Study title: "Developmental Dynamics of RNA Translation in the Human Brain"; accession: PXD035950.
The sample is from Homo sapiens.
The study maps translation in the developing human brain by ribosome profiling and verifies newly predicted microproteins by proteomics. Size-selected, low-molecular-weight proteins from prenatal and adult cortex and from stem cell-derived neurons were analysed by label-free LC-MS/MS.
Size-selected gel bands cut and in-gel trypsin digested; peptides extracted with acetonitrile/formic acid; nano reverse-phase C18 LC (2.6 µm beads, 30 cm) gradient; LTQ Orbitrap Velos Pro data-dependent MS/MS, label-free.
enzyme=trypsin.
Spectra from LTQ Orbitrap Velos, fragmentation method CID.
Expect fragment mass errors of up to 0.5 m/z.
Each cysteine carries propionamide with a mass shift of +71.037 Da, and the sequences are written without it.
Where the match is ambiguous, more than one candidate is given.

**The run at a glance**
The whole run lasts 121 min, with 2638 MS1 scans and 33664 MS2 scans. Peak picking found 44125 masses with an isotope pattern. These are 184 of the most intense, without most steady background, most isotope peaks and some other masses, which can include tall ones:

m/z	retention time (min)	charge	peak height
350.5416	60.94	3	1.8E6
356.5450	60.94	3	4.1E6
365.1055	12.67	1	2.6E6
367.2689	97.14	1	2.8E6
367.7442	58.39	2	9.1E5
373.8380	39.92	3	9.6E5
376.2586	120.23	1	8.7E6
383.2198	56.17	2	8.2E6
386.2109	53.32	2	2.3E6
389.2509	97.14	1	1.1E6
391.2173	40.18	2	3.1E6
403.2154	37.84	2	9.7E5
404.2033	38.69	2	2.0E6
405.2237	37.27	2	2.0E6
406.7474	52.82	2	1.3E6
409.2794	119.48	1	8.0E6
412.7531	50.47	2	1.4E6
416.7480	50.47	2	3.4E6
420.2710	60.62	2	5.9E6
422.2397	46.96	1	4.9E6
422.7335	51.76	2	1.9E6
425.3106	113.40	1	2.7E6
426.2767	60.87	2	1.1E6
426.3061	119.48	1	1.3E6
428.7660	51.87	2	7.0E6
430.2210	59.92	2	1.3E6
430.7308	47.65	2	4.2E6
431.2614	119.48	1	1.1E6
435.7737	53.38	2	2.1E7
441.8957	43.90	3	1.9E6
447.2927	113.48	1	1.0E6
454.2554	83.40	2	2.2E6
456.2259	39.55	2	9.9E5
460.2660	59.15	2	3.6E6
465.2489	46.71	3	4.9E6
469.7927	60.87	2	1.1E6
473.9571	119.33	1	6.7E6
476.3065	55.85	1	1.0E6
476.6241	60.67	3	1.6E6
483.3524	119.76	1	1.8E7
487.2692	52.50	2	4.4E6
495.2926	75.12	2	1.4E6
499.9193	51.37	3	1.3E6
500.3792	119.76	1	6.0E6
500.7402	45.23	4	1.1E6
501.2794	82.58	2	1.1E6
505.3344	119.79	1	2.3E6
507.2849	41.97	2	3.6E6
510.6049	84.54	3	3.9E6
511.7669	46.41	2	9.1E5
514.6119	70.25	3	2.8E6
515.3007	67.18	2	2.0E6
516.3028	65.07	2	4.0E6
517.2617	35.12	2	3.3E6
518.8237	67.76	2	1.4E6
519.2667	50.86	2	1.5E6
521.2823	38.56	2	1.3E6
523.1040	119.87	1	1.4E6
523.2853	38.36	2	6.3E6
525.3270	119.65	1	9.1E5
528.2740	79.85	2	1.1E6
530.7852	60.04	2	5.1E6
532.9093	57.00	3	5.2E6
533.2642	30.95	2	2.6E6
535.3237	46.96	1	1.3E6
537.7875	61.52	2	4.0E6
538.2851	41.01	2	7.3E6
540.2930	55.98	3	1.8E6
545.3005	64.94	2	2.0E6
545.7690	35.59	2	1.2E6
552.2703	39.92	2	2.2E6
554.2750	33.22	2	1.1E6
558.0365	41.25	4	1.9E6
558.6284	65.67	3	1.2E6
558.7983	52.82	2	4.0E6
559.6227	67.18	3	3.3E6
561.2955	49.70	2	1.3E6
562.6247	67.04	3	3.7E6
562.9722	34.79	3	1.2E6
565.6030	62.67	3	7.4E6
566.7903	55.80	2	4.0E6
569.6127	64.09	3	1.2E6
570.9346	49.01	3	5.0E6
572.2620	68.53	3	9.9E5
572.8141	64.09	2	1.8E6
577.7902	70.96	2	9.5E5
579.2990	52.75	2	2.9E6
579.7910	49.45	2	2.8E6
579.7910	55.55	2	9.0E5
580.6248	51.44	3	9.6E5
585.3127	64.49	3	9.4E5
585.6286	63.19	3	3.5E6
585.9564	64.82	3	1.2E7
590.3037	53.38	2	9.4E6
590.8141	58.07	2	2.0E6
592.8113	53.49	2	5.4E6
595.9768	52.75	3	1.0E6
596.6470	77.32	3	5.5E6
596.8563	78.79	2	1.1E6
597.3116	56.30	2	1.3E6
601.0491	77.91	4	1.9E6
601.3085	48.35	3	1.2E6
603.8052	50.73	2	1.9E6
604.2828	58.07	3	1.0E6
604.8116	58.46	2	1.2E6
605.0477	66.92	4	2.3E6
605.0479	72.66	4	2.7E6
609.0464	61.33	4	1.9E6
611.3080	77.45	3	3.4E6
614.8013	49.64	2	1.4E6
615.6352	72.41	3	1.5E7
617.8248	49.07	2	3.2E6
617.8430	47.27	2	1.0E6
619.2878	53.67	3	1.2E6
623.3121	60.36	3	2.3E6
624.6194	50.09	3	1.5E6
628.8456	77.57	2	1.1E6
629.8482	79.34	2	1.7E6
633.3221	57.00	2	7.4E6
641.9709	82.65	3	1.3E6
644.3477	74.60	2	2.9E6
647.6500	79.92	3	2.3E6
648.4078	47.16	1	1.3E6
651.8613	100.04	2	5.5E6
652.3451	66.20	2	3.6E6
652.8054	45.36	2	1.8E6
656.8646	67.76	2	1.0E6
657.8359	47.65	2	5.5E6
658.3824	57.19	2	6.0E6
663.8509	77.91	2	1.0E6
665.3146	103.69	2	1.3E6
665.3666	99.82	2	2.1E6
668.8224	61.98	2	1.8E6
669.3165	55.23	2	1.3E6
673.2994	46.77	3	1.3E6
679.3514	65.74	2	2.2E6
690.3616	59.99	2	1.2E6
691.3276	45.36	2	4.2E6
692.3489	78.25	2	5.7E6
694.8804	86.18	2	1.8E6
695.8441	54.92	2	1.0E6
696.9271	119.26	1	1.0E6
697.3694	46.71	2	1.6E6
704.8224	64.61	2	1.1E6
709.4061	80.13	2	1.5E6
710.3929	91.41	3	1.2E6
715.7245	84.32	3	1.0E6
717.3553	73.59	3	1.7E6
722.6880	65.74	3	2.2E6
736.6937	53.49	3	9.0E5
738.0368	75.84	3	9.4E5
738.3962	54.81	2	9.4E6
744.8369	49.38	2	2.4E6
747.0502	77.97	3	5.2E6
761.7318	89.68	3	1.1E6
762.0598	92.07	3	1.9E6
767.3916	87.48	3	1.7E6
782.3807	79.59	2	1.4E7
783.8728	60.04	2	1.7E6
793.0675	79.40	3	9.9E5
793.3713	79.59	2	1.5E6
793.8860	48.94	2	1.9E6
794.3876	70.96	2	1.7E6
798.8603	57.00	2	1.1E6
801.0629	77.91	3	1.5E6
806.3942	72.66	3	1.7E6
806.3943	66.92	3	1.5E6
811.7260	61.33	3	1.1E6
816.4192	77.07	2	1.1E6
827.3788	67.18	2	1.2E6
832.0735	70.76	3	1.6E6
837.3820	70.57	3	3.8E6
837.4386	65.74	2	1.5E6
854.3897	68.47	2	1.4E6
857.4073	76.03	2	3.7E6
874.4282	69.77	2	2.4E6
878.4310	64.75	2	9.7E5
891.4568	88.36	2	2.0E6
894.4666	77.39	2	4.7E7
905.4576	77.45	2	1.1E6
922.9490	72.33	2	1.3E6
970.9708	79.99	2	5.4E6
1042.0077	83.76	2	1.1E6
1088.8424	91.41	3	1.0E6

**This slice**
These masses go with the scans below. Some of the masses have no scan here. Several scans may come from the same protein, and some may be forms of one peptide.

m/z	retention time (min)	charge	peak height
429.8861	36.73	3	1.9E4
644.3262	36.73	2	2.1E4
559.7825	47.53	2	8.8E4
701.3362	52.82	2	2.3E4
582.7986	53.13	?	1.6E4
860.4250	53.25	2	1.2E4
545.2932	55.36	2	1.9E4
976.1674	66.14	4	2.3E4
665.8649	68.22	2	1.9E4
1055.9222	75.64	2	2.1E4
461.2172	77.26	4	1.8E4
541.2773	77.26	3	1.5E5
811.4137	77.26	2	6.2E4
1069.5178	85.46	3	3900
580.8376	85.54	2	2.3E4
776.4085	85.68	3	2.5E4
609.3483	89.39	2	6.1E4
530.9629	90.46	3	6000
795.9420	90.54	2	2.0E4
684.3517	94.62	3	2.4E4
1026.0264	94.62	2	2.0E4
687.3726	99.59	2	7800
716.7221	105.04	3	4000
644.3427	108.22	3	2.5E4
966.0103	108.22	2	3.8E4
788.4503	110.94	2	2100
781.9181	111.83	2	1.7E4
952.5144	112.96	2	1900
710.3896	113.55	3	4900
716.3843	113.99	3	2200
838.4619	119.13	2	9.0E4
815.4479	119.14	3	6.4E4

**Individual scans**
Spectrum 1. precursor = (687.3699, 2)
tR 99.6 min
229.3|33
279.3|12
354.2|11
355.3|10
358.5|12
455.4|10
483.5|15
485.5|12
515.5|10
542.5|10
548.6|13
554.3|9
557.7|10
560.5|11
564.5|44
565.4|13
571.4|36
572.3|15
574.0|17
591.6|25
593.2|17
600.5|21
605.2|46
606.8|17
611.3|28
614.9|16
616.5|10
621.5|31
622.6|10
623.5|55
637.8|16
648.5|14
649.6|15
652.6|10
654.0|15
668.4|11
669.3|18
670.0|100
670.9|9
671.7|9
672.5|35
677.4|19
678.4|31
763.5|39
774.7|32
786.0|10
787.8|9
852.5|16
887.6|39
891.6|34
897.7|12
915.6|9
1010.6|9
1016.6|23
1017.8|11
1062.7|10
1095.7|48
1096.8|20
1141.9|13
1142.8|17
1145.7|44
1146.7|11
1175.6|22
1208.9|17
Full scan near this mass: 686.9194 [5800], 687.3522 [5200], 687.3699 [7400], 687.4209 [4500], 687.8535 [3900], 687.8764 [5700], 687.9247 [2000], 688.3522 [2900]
Peptide matches: {"AQALVQYLEEPL": "99%"}
From: Ragulator complex protein LAMTOR2 (LAMTOR2, Q9Y2Q5)
Annotated peaks: [(229.3, "y2+"), (600.5, "y5+"), (763.5, "y6+"), (891.6, "y7+"), (483.5, "b5+"), (611.3, "b6+"), (887.6, "b8+"), (1016.6, "b9+"), (1145.7, "b10+"), (455.4, "a5+"), (678.4, "parent-H2O++"), (1017.8, "b9+ iso1"), (1146.7, "b10+ iso1")]

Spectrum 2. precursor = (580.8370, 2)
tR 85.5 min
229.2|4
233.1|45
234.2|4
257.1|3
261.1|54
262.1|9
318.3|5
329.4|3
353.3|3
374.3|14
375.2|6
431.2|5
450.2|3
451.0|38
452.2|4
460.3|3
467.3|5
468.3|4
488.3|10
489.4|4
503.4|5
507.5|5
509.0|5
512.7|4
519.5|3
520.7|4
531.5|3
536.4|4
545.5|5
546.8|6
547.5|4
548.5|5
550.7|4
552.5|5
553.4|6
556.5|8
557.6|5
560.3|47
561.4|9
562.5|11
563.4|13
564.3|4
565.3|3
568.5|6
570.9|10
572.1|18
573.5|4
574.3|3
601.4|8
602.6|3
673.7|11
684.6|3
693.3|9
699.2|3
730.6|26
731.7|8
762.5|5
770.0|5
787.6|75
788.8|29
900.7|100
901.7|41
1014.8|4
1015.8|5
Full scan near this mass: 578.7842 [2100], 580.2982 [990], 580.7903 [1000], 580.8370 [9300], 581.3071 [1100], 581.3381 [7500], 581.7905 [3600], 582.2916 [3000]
Peptide matches: {"FLLGGIGELNK": "99%"}
From: V-type proton ATPase subunit F (ATP6V1F, Q16864)
Annotated peaks: [(503.4, "y4+"), (560.3, "y5+"), (673.7, "y6+"), (730.6, "y7+"), (787.6, "y8+"), (900.7, "y9+"), (451.0, "y9++"), (431.2, "b4+"), (488.3, "b5+"), (601.4, "b6+"), (1014.8, "b10+"), (233.1, "a2+"), (261.1, "y2+ or b2+"), (374.3, "y3+ or b3+"), (572.1, "parent-H2O++"), (489.4, "b5+ iso1"), (561.4, "y5+ iso1"), (602.6, "b6+ iso1"), (731.7, "y7+ iso1"), (788.8, "y8+ iso1"), (901.7, "y9+ iso1")]

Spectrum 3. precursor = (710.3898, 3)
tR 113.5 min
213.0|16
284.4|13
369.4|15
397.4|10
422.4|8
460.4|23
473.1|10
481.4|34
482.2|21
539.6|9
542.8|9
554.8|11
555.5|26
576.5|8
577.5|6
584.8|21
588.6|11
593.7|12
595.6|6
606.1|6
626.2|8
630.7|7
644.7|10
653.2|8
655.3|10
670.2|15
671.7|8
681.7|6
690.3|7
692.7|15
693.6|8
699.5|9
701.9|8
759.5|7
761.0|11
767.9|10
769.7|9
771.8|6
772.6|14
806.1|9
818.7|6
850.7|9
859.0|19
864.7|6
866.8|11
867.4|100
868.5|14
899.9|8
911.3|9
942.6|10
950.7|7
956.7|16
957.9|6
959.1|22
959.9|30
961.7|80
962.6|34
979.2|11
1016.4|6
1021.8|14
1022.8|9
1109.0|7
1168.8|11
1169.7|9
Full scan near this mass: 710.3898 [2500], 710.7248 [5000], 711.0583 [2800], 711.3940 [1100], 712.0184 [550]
Peptide matches: {"VIALPVEQGNFPYLQWVR": "99%"}
From: Protein CutA (CUTA, O60888)
Annotated peaks: [(460.4, "y3+"), (588.6, "y4+"), (864.7, "y6+"), (961.7, "y7+"), (481.4, "y7++"), (818.7, "y13++"), (867.4, "y14++"), (959.1, "y16++"), (284.4, "b3+"), (397.4, "b4+"), (593.7, "b6+"), (850.7, "b8+"), (1021.8, "b10+"), (1168.8, "b11+"), (771.8, "b14++"), (369.4, "a4+"), (962.6, "y7+ iso1"), (1022.8, "b10+ iso1"), (1169.7, "b11+ iso1")]

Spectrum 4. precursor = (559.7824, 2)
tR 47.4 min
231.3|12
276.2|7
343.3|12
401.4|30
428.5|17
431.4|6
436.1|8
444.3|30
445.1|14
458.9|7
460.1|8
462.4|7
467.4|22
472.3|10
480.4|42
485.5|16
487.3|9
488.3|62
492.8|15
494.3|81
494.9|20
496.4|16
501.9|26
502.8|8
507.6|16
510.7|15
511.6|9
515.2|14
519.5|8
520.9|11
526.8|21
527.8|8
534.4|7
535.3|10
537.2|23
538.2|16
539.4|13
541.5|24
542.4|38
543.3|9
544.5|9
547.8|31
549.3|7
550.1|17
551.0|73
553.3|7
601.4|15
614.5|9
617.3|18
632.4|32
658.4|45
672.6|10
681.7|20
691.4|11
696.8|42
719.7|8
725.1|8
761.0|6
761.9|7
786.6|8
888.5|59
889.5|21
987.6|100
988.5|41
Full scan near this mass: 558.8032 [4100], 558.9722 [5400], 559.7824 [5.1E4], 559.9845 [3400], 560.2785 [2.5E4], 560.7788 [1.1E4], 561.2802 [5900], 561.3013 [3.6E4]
Peptide matches: {"GKIEEDSEVL": "25%", "anything else": "75%"}
From: Protein CutA (CUTA, O60888), if the peptide is right
Annotated peaks: [(231.3, "y2+"), (691.4, "y6+"), (428.5, "b4+"), (672.6, "b6+"), (888.5, "b8+"), (987.6, "b9+"), (494.3, "b9++"), (551.0, "parent-H2O++"), (889.5, "b8+ iso1"), (988.5, "b9+ iso1")]

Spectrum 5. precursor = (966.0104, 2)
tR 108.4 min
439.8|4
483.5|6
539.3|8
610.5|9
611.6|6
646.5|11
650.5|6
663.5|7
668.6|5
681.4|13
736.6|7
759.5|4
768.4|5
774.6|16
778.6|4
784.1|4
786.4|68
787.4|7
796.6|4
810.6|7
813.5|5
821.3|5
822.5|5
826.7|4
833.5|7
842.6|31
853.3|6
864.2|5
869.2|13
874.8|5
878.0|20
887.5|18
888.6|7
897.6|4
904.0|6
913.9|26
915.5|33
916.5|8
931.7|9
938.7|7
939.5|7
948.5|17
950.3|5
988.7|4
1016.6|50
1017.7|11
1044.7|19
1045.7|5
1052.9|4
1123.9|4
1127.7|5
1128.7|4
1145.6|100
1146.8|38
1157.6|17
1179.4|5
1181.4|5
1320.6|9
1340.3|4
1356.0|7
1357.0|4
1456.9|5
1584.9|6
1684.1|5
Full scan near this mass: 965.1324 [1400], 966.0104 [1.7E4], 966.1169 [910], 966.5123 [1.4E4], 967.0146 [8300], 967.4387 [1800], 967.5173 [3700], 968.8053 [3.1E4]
Compared with scan 1, this peptide measures about 557.28 Da heavier. The peaks in common include scan 1's b5+, b8+, b9+ and b10+. Moved by the same mass: that scan's y2+ to 786.4 (y8+ here), y5+ to 1157.6 (y11+ here), y6+ to 1320.6 (y12+ here).
Peptide matches: {"AQALVQYLEEPLTQVAAS": "99%"}
From: Ragulator complex protein LAMTOR2 (LAMTOR2, Q9Y2Q5)
Annotated peaks: [(786.4, "y8+"), (915.5, "y9+"), (1044.7, "y10+"), (1157.6, "y11+"), (1320.6, "y12+"), (483.5, "b5+"), (774.6, "b7+"), (887.5, "b8+"), (1016.6, "b9+"), (1145.6, "b10+"), (1456.9, "b13+"), (1584.9, "b14+"), (768.4, "y8-H2O+"), (897.6, "y9-H2O+"), (1127.7, "b10-H2O+"), (787.4, "y8+ iso1"), (888.6, "b8+ iso1"), (916.5, "y9+ iso1"), (1017.7, "b9+ iso1"), (1045.7, "y10+ iso1"), (1146.8, "b10+ iso1")]

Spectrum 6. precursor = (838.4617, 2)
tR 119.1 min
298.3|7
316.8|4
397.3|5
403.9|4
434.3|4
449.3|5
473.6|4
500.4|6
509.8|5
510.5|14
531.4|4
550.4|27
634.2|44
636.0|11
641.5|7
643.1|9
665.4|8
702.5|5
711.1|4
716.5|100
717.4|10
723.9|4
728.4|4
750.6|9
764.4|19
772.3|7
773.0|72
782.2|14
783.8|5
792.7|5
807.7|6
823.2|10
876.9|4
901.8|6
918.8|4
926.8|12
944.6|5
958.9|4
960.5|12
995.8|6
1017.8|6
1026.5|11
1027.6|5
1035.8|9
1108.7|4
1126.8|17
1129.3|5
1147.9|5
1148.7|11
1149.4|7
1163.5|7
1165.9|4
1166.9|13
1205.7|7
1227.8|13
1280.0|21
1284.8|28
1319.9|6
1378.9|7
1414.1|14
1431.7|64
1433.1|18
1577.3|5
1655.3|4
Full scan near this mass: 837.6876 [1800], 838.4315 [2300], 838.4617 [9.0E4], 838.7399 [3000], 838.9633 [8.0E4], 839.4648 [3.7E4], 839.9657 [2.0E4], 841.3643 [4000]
Peptide matches: {"LIAVIGDEDTVTGFLL": "99%"}
From: V-type proton ATPase subunit F (ATP6V1F, Q16864)
Annotated peaks: [(449.3, "y4+"), (550.4, "y5+"), (750.6, "y7+"), (1166.9, "y11+"), (1280.0, "y12+"), (1378.9, "y13+"), (298.3, "b3+"), (397.3, "b4+"), (510.5, "b5+"), (926.8, "b9+"), (1126.8, "b11+"), (1227.8, "b12+"), (1284.8, "b13+"), (1431.7, "b14+"), (1148.7, "y11-H2O+"), (1108.7, "b11-H2O+"), (1414.1, "b14-H2O+")]

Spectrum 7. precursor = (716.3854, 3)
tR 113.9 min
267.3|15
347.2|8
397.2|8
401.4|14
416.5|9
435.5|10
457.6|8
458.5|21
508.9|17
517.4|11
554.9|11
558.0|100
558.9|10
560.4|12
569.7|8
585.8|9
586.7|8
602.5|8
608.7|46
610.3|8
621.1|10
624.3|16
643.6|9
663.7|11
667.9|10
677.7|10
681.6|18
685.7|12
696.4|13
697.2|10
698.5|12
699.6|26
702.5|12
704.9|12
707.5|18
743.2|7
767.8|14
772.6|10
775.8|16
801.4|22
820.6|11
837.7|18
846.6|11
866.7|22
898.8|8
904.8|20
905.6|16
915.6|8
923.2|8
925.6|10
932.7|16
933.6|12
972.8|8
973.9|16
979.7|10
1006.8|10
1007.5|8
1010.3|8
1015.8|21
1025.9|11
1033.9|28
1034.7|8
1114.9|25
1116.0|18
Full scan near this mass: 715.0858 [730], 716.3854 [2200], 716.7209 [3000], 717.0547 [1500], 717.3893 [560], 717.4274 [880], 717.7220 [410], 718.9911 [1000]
Peptide matches: {"ATAGGVFQSITPIEIDMIVGK": "90%"}
From: Profilin-2 (PFN2, P35080)
Annotated peaks: [(416.5, "y4+"), (775.8, "y7+"), (904.8, "y8+"), (1114.9, "y10+"), (558.0, "y10++"), (608.7, "y11++"), (772.6, "y14++"), (932.7, "b10+"), (1033.9, "b11+"), (517.4, "b11++"), (801.4, "b16++"), (866.7, "b17++"), (923.2, "b18++"), (972.8, "b19++"), (1015.8, "b11-H2O+"), (933.6, "b10+ iso1"), (1034.7, "b11+ iso1"), (1116.0, "y10+ iso1")]

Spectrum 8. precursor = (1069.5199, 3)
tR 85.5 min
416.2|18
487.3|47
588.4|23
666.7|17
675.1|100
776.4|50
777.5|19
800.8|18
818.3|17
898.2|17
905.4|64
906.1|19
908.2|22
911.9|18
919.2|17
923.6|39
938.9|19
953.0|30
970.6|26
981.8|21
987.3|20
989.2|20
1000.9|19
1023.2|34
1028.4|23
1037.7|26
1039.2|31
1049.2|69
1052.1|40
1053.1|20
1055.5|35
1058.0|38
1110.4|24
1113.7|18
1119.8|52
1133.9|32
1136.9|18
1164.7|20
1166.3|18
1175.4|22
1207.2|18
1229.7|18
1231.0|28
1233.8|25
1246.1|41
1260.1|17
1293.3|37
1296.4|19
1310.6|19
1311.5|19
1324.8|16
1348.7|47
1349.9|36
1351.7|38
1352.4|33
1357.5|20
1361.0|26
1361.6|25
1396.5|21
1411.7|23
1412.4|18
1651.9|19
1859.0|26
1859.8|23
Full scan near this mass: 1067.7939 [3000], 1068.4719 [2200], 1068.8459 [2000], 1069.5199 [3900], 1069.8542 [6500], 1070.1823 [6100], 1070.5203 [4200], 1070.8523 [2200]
Peptide matches: {"TVAISDAAQLPHDYCTTPGGTLFSTTPGGTR": "90%"}
From: Eukaryotic translation initiation factor 4E-binding protein 2 (EIF4EBP2, Q13542)
Annotated peaks: [(487.3, "y5+"), (588.4, "y6+"), (776.4, "y8+"), (923.6, "y9+"), (1348.7, "y14+"), (675.1, "y14++"), (1175.4, "y22++"), (1411.7, "y27++"), (970.6, "b10+"), (1859.0, "b17+"), (1361.0, "b26++"), (1207.2, "b23-H2O++"), (1351.7, "b26-H2O++"), (1310.6, "y25++ or b25++"), (777.5, "y8+ iso1"), (1349.9, "y14+ iso1")]

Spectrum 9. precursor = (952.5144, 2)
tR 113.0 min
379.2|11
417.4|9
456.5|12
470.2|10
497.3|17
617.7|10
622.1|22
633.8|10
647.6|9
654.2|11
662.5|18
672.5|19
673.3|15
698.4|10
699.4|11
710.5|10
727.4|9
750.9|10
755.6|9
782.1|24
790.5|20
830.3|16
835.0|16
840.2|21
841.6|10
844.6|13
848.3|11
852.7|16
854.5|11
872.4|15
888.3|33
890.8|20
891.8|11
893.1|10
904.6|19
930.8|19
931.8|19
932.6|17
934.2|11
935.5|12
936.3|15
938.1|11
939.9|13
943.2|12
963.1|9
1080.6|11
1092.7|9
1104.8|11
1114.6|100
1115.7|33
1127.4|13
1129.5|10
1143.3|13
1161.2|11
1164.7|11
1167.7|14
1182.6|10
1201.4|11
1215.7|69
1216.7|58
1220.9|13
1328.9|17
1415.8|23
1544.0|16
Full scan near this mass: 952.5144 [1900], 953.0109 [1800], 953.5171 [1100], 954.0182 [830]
Compared with scan 7, the neutral mass is about 243.12 Da lighter. Recurring here: scan 7's y8+ and y10+. Shifted by that mass: scan 7's b11+ to 790.5 (b8+ here).
Peptide matches: {"GGVFQSITPIEIDMIVGK": "90%"}
From: Profilin-2 (PFN2, P35080)
Annotated peaks: [(662.5, "y6+"), (904.6, "y8+"), (1114.6, "y10+"), (1215.7, "y11+"), (1328.9, "y12+"), (1415.8, "y13+"), (1544.0, "y14+"), (790.5, "b8+"), (672.5, "b7-NH3+"), (1115.7, "y10+ iso1"), (1216.7, "y11+ iso1")]

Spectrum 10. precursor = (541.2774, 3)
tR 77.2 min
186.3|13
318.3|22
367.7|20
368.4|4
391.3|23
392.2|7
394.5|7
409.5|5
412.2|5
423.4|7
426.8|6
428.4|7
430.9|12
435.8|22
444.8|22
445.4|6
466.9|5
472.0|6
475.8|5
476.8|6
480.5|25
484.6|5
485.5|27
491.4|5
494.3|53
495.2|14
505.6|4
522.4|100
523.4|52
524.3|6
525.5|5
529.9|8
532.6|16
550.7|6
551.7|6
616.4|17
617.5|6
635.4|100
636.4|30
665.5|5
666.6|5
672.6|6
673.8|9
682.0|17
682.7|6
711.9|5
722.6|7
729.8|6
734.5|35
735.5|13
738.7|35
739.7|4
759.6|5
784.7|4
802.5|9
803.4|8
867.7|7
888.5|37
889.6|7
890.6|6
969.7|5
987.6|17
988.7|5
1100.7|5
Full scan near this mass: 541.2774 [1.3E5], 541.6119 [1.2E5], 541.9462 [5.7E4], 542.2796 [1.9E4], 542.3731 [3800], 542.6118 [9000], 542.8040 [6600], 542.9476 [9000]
Peptide matches: {"GKIEEDSEVLMMIK": "99%"}
From: Protein CutA (CUTA, O60888)
Annotated peaks: [(391.3, "y3+"), (522.4, "y4+"), (635.4, "y5+"), (318.3, "y5++"), (734.5, "y6+"), (367.7, "y6++"), (475.8, "y8++"), (186.3, "b2+"), (428.4, "b4+"), (888.5, "b8+"), (444.8, "b8++"), (987.6, "b9+"), (494.3, "b9++"), (1100.7, "b10+"), (616.4, "b11++"), (682.0, "b12++"), (738.7, "b13++"), (435.8, "b8-H2O++"), (485.5, "b9-H2O++"), (392.2, "y3+ iso1"), (636.4, "y5+ iso1"), (735.5, "y6+ iso1"), (889.6, "b8+ iso1"), (988.7, "b9+ iso1")]

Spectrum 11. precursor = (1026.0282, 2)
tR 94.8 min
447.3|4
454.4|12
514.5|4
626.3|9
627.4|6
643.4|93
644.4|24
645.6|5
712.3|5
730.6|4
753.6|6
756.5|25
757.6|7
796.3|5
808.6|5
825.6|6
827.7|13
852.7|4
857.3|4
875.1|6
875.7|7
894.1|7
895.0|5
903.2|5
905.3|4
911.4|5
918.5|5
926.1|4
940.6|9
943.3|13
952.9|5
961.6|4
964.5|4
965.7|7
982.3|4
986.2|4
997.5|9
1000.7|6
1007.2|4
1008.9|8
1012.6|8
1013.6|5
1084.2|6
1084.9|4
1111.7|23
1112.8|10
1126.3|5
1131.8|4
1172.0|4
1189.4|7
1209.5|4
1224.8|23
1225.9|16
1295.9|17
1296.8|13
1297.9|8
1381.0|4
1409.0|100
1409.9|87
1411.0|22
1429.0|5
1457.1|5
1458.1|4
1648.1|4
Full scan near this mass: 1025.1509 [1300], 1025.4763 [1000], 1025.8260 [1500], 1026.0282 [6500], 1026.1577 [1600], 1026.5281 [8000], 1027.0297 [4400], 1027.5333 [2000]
Peptide matches: {"SVHPYEVAEVIALPVEQGN": "90%"}
From: Protein CutA (CUTA, O60888)
Annotated peaks: [(447.3, "y4+"), (643.4, "y6+"), (756.5, "y7+"), (827.7, "y8+"), (940.6, "y9+"), (1012.6, "b9+"), (1111.7, "b10+"), (1224.8, "b11+"), (1295.9, "b12+"), (1409.0, "b13+"), (626.3, "y6-NH3+"), (644.4, "y6+ iso1"), (757.6, "y7+ iso1"), (1013.6, "b9+ iso1"), (1112.8, "b10+ iso1"), (1225.9, "b11+ iso1"), (1296.8, "b12+ iso1"), (1409.9, "b13+ iso1")]

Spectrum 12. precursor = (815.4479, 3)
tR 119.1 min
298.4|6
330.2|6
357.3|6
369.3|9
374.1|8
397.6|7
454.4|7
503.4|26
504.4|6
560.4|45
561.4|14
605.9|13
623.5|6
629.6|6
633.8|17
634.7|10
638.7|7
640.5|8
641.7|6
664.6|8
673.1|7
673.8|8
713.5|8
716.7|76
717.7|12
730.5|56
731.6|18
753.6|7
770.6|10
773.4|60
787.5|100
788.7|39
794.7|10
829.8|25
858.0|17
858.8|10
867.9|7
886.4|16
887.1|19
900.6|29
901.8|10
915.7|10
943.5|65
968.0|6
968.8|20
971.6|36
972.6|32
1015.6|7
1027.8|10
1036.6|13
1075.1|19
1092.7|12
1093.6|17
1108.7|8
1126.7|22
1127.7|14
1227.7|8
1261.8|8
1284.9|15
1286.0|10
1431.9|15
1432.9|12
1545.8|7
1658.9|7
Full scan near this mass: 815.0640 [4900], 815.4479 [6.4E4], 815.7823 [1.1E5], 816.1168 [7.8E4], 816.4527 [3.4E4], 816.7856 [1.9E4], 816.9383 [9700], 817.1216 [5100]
Against scan 6, the neutral mass is about 768.41 Da heavier. The peaks in common include scan 6's b3+, b11+, b12+, b13+ and b14+.
Peptide matches: {"LIAVIGDEDTVTGFLLGGIGELNK": "99%"}
From: V-type proton ATPase subunit F (ATP6V1F, Q16864)
Annotated peaks: [(503.4, "y4+"), (560.4, "y5+"), (730.5, "y7+"), (787.5, "y8+"), (900.6, "y9+"), (968.0, "y19++"), (298.4, "b3+"), (1126.7, "b11+"), (1227.7, "b12+"), (1284.9, "b13+"), (1431.9, "b14+"), (716.7, "b14++"), (829.8, "b16++"), (858.0, "b17++"), (886.4, "b18++"), (971.6, "b20++"), (1092.7, "b22++"), (357.3, "y3-NH3+"), (713.5, "y7-NH3+"), (1015.6, "y20-H2O++"), (664.6, "b7-H2O+"), (1108.7, "b11-H2O+"), (633.8, "b13-H2O++"), (369.3, "a4+"), (504.4, "y4+ iso1"), (561.4, "y5+ iso1"), (731.6, "y7+ iso1"), (788.7, "y8+ iso1"), (901.8, "y9+ iso1"), (1127.7, "b11+ iso1"), (1286.0, "b13+ iso1"), (1432.9, "b14+ iso1")]

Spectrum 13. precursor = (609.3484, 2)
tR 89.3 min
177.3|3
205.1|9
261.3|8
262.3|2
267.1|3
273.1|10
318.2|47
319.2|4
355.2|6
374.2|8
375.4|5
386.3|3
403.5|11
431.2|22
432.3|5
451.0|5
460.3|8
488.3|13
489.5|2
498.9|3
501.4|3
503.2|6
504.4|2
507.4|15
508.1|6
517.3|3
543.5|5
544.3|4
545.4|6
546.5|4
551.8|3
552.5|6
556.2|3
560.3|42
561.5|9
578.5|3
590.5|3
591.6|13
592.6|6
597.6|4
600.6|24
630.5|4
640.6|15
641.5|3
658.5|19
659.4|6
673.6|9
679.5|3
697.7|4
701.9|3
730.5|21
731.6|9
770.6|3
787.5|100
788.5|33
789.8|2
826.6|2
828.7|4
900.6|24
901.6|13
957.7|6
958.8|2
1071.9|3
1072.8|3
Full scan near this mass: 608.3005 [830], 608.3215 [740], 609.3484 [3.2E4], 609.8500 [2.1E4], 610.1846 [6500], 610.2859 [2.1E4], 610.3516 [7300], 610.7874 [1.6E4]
Against scan 2, the neutral mass is about 57.02 Da heavier. Shared peaks include scan 2's y4+, y5+, y6+, y7+, y8+ and y9+. Moved by the same mass: that scan's b4+ to 488.3 (b5+ here), b5+ to 545.4 (b6+ here), b6+ to 658.5 (b7+ here).
Peptide matches: {"GFLLGGIGELNK": "99%"}
From: V-type proton ATPase subunit F (ATP6V1F, Q16864)
Annotated peaks: [(261.3, "y2+"), (374.2, "y3+"), (503.2, "y4+"), (560.3, "y5+"), (673.6, "y6+"), (730.5, "y7+"), (787.5, "y8+"), (900.6, "y9+"), (507.4, "y10++"), (205.1, "b2+"), (318.2, "b3+"), (431.2, "b4+"), (488.3, "b5+"), (545.4, "b6+"), (658.5, "b7+"), (957.7, "b10+"), (826.6, "b9-H2O+"), (177.3, "a2+"), (403.5, "a4+"), (460.3, "a5+"), (600.6, "parent-H2O++"), (432.3, "b4+ iso1"), (489.5, "b5+ iso1"), (504.4, "y4+ iso1"), (561.5, "y5+ iso1"), (659.4, "b7+ iso1"), (731.6, "y7+ iso1"), (788.5, "y8+ iso1"), (901.6, "y9+ iso1"), (958.8, "b10+ iso1")]

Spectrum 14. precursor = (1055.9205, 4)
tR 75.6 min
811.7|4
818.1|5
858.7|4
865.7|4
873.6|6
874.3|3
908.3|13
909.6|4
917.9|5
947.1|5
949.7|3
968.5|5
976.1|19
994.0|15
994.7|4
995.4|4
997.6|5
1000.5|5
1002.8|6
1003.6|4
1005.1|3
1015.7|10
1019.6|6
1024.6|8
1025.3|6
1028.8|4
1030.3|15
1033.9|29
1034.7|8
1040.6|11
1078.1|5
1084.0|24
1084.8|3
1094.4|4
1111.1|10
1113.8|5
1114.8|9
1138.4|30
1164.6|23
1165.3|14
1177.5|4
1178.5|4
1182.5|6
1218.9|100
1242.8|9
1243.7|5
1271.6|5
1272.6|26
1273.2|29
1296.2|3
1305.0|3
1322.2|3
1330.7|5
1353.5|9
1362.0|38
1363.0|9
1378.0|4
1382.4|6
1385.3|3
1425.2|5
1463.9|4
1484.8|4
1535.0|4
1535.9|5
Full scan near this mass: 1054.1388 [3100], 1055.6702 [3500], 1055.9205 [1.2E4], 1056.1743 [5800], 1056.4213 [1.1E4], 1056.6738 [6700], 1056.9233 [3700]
Peptide matches: unidentified

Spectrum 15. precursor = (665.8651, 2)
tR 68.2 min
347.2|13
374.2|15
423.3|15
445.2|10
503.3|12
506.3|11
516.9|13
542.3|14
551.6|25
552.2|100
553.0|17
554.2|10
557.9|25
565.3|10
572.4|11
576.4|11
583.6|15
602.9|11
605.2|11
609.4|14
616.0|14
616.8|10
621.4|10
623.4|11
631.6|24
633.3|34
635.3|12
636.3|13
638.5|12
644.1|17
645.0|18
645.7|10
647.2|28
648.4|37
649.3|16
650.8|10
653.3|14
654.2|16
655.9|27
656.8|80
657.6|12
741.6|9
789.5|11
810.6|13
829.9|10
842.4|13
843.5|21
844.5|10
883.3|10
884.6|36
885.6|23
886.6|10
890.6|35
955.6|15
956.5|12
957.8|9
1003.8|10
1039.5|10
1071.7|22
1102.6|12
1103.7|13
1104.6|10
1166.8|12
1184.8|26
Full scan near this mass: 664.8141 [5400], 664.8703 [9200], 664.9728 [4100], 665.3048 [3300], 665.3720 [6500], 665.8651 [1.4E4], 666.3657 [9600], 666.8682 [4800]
Peptide matches: {"IITITGTQDQIQ": "99%"}
From: Heterogeneous nuclear ribonucleoprotein K (HNRNPK, P61978)
Annotated peaks: [(503.3, "y4+"), (631.6, "y5+"), (789.5, "y7+"), (890.6, "y8+"), (1003.8, "y9+"), (542.3, "b5+"), (1071.7, "b10+"), (1184.8, "b11+"), (423.3, "b4-H2O+"), (810.6, "b8-H2O+"), (1166.8, "b11-H2O+"), (656.8, "parent-H2O++")]

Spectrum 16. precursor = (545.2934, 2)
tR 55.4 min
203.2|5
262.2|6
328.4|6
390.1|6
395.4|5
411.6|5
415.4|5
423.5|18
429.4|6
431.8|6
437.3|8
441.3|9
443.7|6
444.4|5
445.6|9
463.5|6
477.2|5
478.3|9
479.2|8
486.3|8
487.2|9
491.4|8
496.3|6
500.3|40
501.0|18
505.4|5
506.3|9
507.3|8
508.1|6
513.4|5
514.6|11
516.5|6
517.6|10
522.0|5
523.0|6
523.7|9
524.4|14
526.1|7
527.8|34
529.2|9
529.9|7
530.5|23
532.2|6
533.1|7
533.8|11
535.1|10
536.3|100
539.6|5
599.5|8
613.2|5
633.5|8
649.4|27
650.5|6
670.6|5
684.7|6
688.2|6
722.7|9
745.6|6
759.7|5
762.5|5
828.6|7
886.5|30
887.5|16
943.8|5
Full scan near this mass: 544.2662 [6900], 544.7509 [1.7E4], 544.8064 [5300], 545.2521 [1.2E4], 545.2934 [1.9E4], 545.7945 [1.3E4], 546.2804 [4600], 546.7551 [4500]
Relative to scan 15, the neutral mass is about 241.14 Da lighter. Moved by the same mass: that scan's y4+ to 262.2 (y2+ here), y5+ to 390.1 (y3+ here), y8+ to 649.4 (y6+ here), y9+ to 762.5 (y7+ here).
Peptide matches: {"IITITGTQDQ": "98%"}
From: Heterogeneous nuclear ribonucleoprotein K (HNRNPK, P61978)
Annotated peaks: [(262.2, "y2+"), (390.1, "y3+"), (491.4, "y4+"), (649.4, "y6+"), (762.5, "y7+"), (328.4, "b3+"), (441.3, "b4+"), (599.5, "b6+"), (828.6, "b8+"), (423.5, "b4-H2O+"), (524.4, "b5-H2O+"), (536.3, "parent-H2O++"), (650.5, "y6+ iso1")]

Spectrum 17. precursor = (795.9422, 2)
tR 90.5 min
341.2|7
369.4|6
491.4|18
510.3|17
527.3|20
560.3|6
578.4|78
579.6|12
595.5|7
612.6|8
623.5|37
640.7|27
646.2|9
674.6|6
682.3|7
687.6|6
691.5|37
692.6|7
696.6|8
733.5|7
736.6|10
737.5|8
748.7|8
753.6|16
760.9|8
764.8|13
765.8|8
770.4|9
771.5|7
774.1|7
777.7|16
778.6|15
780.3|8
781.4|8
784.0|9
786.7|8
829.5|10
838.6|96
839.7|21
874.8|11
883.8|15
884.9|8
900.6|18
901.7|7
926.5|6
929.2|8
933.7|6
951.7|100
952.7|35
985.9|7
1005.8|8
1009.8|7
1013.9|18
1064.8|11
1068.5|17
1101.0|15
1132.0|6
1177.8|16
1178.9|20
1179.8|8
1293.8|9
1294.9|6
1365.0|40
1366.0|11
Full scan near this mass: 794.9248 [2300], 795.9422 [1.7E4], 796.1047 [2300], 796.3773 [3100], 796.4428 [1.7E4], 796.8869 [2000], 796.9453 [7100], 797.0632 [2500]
Peptide matches: {"IIADNIIFLSDQTK": "99%"}
From: Single-stranded DNA-binding protein, mitochondrial (SSBP1, Q04837)
Annotated peaks: [(491.4, "y4+"), (578.4, "y5+"), (691.5, "y6+"), (838.6, "y7+"), (951.7, "y8+"), (1064.8, "y9+"), (1178.9, "y10+"), (1293.8, "y11+"), (1365.0, "y12+"), (527.3, "b5+"), (640.7, "b6+"), (753.6, "b7+"), (900.6, "b8+"), (1013.9, "b9+"), (1101.0, "b10+"), (560.3, "y5-H2O+"), (933.7, "y8-H2O+"), (510.3, "b5-NH3+"), (623.5, "b6-NH3+"), (736.6, "b7-NH3+"), (883.8, "b8-NH3+"), (612.6, "a6+"), (692.6, "y6+ iso1"), (839.7, "y7+ iso1"), (884.9, "b8-NH3+ iso1"), (901.7, "b8+ iso1"), (952.7, "y8+ iso1"), (1179.8, "y10+ iso1"), (1294.9, "y11+ iso1"), (1366.0, "y12+ iso1")]

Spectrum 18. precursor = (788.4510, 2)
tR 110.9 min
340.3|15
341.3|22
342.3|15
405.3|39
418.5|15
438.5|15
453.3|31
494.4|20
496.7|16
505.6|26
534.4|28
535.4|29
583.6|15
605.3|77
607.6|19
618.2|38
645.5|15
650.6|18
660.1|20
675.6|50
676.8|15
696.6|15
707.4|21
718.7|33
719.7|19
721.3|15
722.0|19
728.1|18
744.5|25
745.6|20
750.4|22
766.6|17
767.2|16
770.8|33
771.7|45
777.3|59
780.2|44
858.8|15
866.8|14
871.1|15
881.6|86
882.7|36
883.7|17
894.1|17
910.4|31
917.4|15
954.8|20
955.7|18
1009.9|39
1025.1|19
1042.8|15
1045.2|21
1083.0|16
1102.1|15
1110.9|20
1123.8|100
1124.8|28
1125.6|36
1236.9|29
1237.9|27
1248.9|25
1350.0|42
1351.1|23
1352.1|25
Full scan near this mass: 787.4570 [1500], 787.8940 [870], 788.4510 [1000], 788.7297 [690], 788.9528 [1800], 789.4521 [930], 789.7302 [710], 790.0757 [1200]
Peptide matches: {"IILINQYIAEMVR": "99%"}
From: V-type proton ATPase subunit F (ATP6V1F, Q16864)
Annotated peaks: [(405.3, "y3+"), (534.4, "y4+"), (605.3, "y5+"), (718.7, "y6+"), (881.6, "y7+"), (1009.9, "y8+"), (505.6, "y8++"), (1123.8, "y9+"), (1236.9, "y10+"), (1350.0, "y11+"), (675.6, "y11++"), (340.3, "b3+"), (453.3, "b4+"), (858.8, "b7+"), (1042.8, "b9+"), (954.8, "b8-NH3+"), (719.7, "y6+ iso1"), (882.7, "y7+ iso1"), (1124.8, "y9+ iso1"), (1237.9, "y10+ iso1"), (1351.1, "y11+ iso1")]

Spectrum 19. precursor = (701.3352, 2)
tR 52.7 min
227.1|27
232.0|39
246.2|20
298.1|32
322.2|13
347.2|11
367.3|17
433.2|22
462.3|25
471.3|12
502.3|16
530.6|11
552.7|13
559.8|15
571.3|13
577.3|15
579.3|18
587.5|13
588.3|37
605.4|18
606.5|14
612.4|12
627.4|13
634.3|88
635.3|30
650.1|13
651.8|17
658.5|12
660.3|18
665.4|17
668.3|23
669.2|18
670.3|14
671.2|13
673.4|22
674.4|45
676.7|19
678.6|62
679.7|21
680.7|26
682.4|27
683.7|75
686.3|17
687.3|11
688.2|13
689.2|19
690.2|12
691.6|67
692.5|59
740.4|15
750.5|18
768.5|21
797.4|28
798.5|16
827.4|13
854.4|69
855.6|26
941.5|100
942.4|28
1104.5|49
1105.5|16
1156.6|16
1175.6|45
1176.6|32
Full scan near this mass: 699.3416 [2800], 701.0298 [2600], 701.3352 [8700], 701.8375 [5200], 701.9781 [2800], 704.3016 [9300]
Peptide matches: {"LLAYSGYGDTDAR": "99%"}
From: Ragulator complex protein LAMTOR2 (LAMTOR2, Q9Y2Q5)
Annotated peaks: [(246.2, "y2+"), (462.3, "y4+"), (577.3, "y5+"), (634.3, "y6+"), (797.4, "y7+"), (854.4, "y8+"), (941.5, "y9+"), (471.3, "y9++"), (1104.5, "y10+"), (1175.6, "y11+"), (588.3, "y11++"), (227.1, "b2+"), (605.4, "b6+"), (768.5, "b7+"), (1156.6, "b11+"), (750.5, "b7-H2O+"), (635.3, "y6+ iso1"), (798.5, "y7+ iso1"), (855.6, "y8+ iso1"), (942.4, "y9+ iso1"), (1105.5, "y10+ iso1"), (1176.6, "y11+ iso1")]

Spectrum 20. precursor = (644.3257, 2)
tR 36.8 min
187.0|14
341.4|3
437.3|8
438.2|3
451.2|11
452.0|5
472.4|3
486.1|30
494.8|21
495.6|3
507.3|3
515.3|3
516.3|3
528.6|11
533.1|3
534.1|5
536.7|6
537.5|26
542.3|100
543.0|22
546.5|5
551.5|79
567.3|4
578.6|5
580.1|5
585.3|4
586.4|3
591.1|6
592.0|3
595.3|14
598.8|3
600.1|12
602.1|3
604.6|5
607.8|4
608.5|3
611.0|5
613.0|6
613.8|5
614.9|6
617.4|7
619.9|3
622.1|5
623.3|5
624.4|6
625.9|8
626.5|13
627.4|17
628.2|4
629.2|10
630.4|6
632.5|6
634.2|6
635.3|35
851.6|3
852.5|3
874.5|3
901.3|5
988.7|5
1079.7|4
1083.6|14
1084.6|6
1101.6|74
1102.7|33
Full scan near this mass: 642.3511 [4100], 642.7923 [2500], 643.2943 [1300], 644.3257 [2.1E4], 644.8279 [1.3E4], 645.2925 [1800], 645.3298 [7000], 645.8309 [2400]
Peptide matches: {"HALDAHQQSIPA": "99%"}
From: V-type proton ATPase subunit F (ATP6V1F, Q16864)
Annotated peaks: [(187.0, "y2+"), (515.3, "y5+"), (851.6, "y8+"), (1079.7, "y10+"), (437.3, "b4+"), (901.3, "b8+"), (451.2, "b8++"), (494.8, "b9++"), (1101.6, "b10+"), (551.5, "b10++"), (600.1, "b11++"), (627.4, "b6-H2O+"), (1083.6, "b10-H2O+"), (635.3, "parent-H2O++"), (438.2, "b4+ iso1"), (628.2, "b6-H2O+ iso1"), (1102.7, "b10+ iso1")]

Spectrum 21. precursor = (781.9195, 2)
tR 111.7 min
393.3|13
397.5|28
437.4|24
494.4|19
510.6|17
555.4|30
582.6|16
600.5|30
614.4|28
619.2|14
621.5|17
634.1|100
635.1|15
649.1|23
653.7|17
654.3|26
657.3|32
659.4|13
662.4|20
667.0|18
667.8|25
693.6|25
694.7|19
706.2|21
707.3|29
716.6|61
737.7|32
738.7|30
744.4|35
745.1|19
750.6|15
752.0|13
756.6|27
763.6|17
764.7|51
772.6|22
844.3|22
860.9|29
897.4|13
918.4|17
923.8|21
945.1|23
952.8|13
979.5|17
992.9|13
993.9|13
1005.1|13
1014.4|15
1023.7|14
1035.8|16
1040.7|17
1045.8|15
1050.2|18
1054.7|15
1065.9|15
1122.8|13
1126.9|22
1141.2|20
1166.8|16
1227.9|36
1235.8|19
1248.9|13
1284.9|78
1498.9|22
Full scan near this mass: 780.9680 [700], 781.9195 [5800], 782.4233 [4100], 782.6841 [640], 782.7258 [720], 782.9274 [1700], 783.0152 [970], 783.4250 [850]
Peptide matches: {"LIAVIGDEDTVTGFL": "30%", "anything else": "70%"}
From: V-type proton ATPase subunit F (ATP6V1F, Q16864), if the peptide is right
Annotated peaks: [(437.4, "y4+"), (1166.8, "y11+"), (397.5, "b4+"), (510.6, "b5+"), (1126.9, "b11+"), (1227.9, "b12+"), (1284.9, "b13+")]

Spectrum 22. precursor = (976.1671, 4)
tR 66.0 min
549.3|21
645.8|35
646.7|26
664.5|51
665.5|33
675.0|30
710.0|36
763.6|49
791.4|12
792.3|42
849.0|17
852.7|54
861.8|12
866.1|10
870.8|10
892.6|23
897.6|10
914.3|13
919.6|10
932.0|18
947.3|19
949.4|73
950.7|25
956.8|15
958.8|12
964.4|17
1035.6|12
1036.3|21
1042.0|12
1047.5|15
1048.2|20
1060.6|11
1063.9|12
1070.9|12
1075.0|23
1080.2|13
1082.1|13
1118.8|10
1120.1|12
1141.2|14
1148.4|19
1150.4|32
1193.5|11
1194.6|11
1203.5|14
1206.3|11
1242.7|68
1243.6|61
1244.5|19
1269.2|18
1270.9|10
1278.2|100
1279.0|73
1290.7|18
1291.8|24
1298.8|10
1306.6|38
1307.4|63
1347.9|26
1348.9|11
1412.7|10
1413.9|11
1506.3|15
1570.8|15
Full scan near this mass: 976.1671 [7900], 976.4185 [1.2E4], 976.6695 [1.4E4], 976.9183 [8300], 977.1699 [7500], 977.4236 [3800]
Peptide matches: {"KVDVDEYDENKFVDEEDGGDGQAGPDEGEVDSCLR": "90%"}
From: Actin-related protein 2/3 complex subunit 5 (ARPC5, O15511)
Annotated peaks: [(549.3, "y4+"), (664.5, "y5+"), (763.6, "y6+"), (892.6, "y7+"), (949.4, "y8+"), (1193.5, "y10+"), (1290.7, "y11+"), (645.8, "y11++"), (964.4, "b8+"), (791.4, "b13++"), (849.0, "b14++"), (1035.6, "b17++"), (1150.4, "b20++"), (1242.7, "b22++"), (1278.2, "b23++"), (852.7, "b23+++"), (1306.6, "b24++"), (1412.7, "b26++"), (1047.5, "b29+++"), (1118.8, "b31+++"), (1060.6, "y9-H2O+"), (1141.2, "b20-H2O++"), (1269.2, "b23-H2O++"), (710.0, "b18+++ or y13++")]

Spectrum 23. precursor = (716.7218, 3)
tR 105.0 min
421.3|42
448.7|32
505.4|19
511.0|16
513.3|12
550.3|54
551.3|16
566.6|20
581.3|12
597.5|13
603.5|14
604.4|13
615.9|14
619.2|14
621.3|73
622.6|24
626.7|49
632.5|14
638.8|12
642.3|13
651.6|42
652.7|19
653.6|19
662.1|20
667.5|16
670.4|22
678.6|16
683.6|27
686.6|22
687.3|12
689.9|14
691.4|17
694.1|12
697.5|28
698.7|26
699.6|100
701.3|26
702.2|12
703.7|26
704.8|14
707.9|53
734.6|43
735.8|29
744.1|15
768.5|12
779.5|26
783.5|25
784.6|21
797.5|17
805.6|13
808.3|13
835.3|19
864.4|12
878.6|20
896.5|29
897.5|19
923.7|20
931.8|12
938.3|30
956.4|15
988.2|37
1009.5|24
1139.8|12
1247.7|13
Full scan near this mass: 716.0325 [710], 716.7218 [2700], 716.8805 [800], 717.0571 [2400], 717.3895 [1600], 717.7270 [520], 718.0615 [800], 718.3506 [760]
Peptide matches: {"RDDIGIILINQYIAEM[Oxidation]VR": "99%"}
From: V-type proton ATPase subunit F (ATP6V1F, Q16864)
Annotated peaks: [(421.3, "y3+"), (550.3, "y4+"), (621.3, "y5+"), (513.3, "y8++"), (683.6, "y11++"), (670.4, "b6+"), (783.5, "b7+"), (896.5, "b8+"), (448.7, "b8++"), (505.4, "b9++"), (707.9, "b12++"), (864.4, "b15++"), (938.3, "b16++"), (642.3, "a6+"), (626.7, "b11++ or y10++"), (551.3, "y4+ iso1")]

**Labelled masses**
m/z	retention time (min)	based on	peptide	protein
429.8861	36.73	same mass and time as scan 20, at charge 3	HALDAHQQSIPA	ATP6V1F
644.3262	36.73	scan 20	HALDAHQQSIPA	ATP6V1F
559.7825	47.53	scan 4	GKIEEDSEVL (only a guess)	CUTA, if the peptide is right
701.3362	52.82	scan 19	LLAYSGYGDTDAR	LAMTOR2
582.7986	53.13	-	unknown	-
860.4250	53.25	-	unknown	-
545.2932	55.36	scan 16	IITITGTQDQ	HNRNPK
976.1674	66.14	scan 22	KVDVDEYDENKFVDEEDGGDGQAGPDEGEVDSCLR	ARPC5
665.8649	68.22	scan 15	IITITGTQDQIQ	HNRNPK
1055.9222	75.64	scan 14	unknown	-
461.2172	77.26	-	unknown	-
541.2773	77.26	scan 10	GKIEEDSEVLMMIK	CUTA
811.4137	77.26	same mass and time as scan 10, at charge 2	GKIEEDSEVLMMIK	CUTA
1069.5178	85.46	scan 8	TVAISDAAQLPHDYCTTPGGTLFSTTPGGTR	EIF4EBP2
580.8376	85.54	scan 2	FLLGGIGELNK	ATP6V1F
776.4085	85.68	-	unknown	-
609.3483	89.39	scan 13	GFLLGGIGELNK	ATP6V1F
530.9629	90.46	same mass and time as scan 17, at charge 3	IIADNIIFLSDQTK	SSBP1
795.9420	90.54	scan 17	IIADNIIFLSDQTK	SSBP1
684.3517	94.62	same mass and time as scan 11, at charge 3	SVHPYEVAEVIALPVEQGN	CUTA
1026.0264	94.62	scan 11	SVHPYEVAEVIALPVEQGN	CUTA
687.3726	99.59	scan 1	AQALVQYLEEPL	LAMTOR2
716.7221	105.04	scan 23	RDDIGIILINQYIAEM[Oxidation]VR	ATP6V1F
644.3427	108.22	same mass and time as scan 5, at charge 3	AQALVQYLEEPLTQVAAS	LAMTOR2
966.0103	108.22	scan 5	AQALVQYLEEPLTQVAAS	LAMTOR2
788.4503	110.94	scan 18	IILINQYIAEMVR	ATP6V1F
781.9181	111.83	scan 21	LIAVIGDEDTVTGFL (only a guess)	ATP6V1F, if the peptide is right
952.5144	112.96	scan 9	GGVFQSITPIEIDMIVGK	PFN2
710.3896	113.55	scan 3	VIALPVEQGNFPYLQWVR	CUTA
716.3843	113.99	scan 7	ATAGGVFQSITPIEIDMIVGK	PFN2
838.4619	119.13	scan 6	LIAVIGDEDTVTGFLL	ATP6V1F
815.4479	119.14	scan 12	LIAVIGDEDTVTGFLLGGIGELNK	ATP6V1F

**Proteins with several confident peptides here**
- Scans 1, 5 and 19: 3 peptides of Ragulator complex protein LAMTOR2 (LAMTOR2, Q9Y2Q5). These scans cover residues 31-43 and 108-125 of its 125 residues.
- Scans 2, 6, 12, 13, 18, 20 and 23: 7 peptides of V-type proton ATPase subunit F (ATP6V1F, Q16864). These scans cover residues 7-30 and 58-87 of its 119 residues. Scan 21 may belong here too.
- Scans 3, 10 and 11: 3 peptides of Protein CutA (CUTA, O60888). These scans cover residues 111-124 and 139-165 of its 179 residues. Scan 4 may belong here too.
- Scans 7 and 9: 2 peptides of Profilin-2 (PFN2, P35080). These scans cover residues 34-54 of its 140 residues.
- Scans 15 and 16: 2 peptides of Heterogeneous nuclear ribonucleoprotein K (HNRNPK, P61978). These scans cover residues 434-445 of its 463 residues.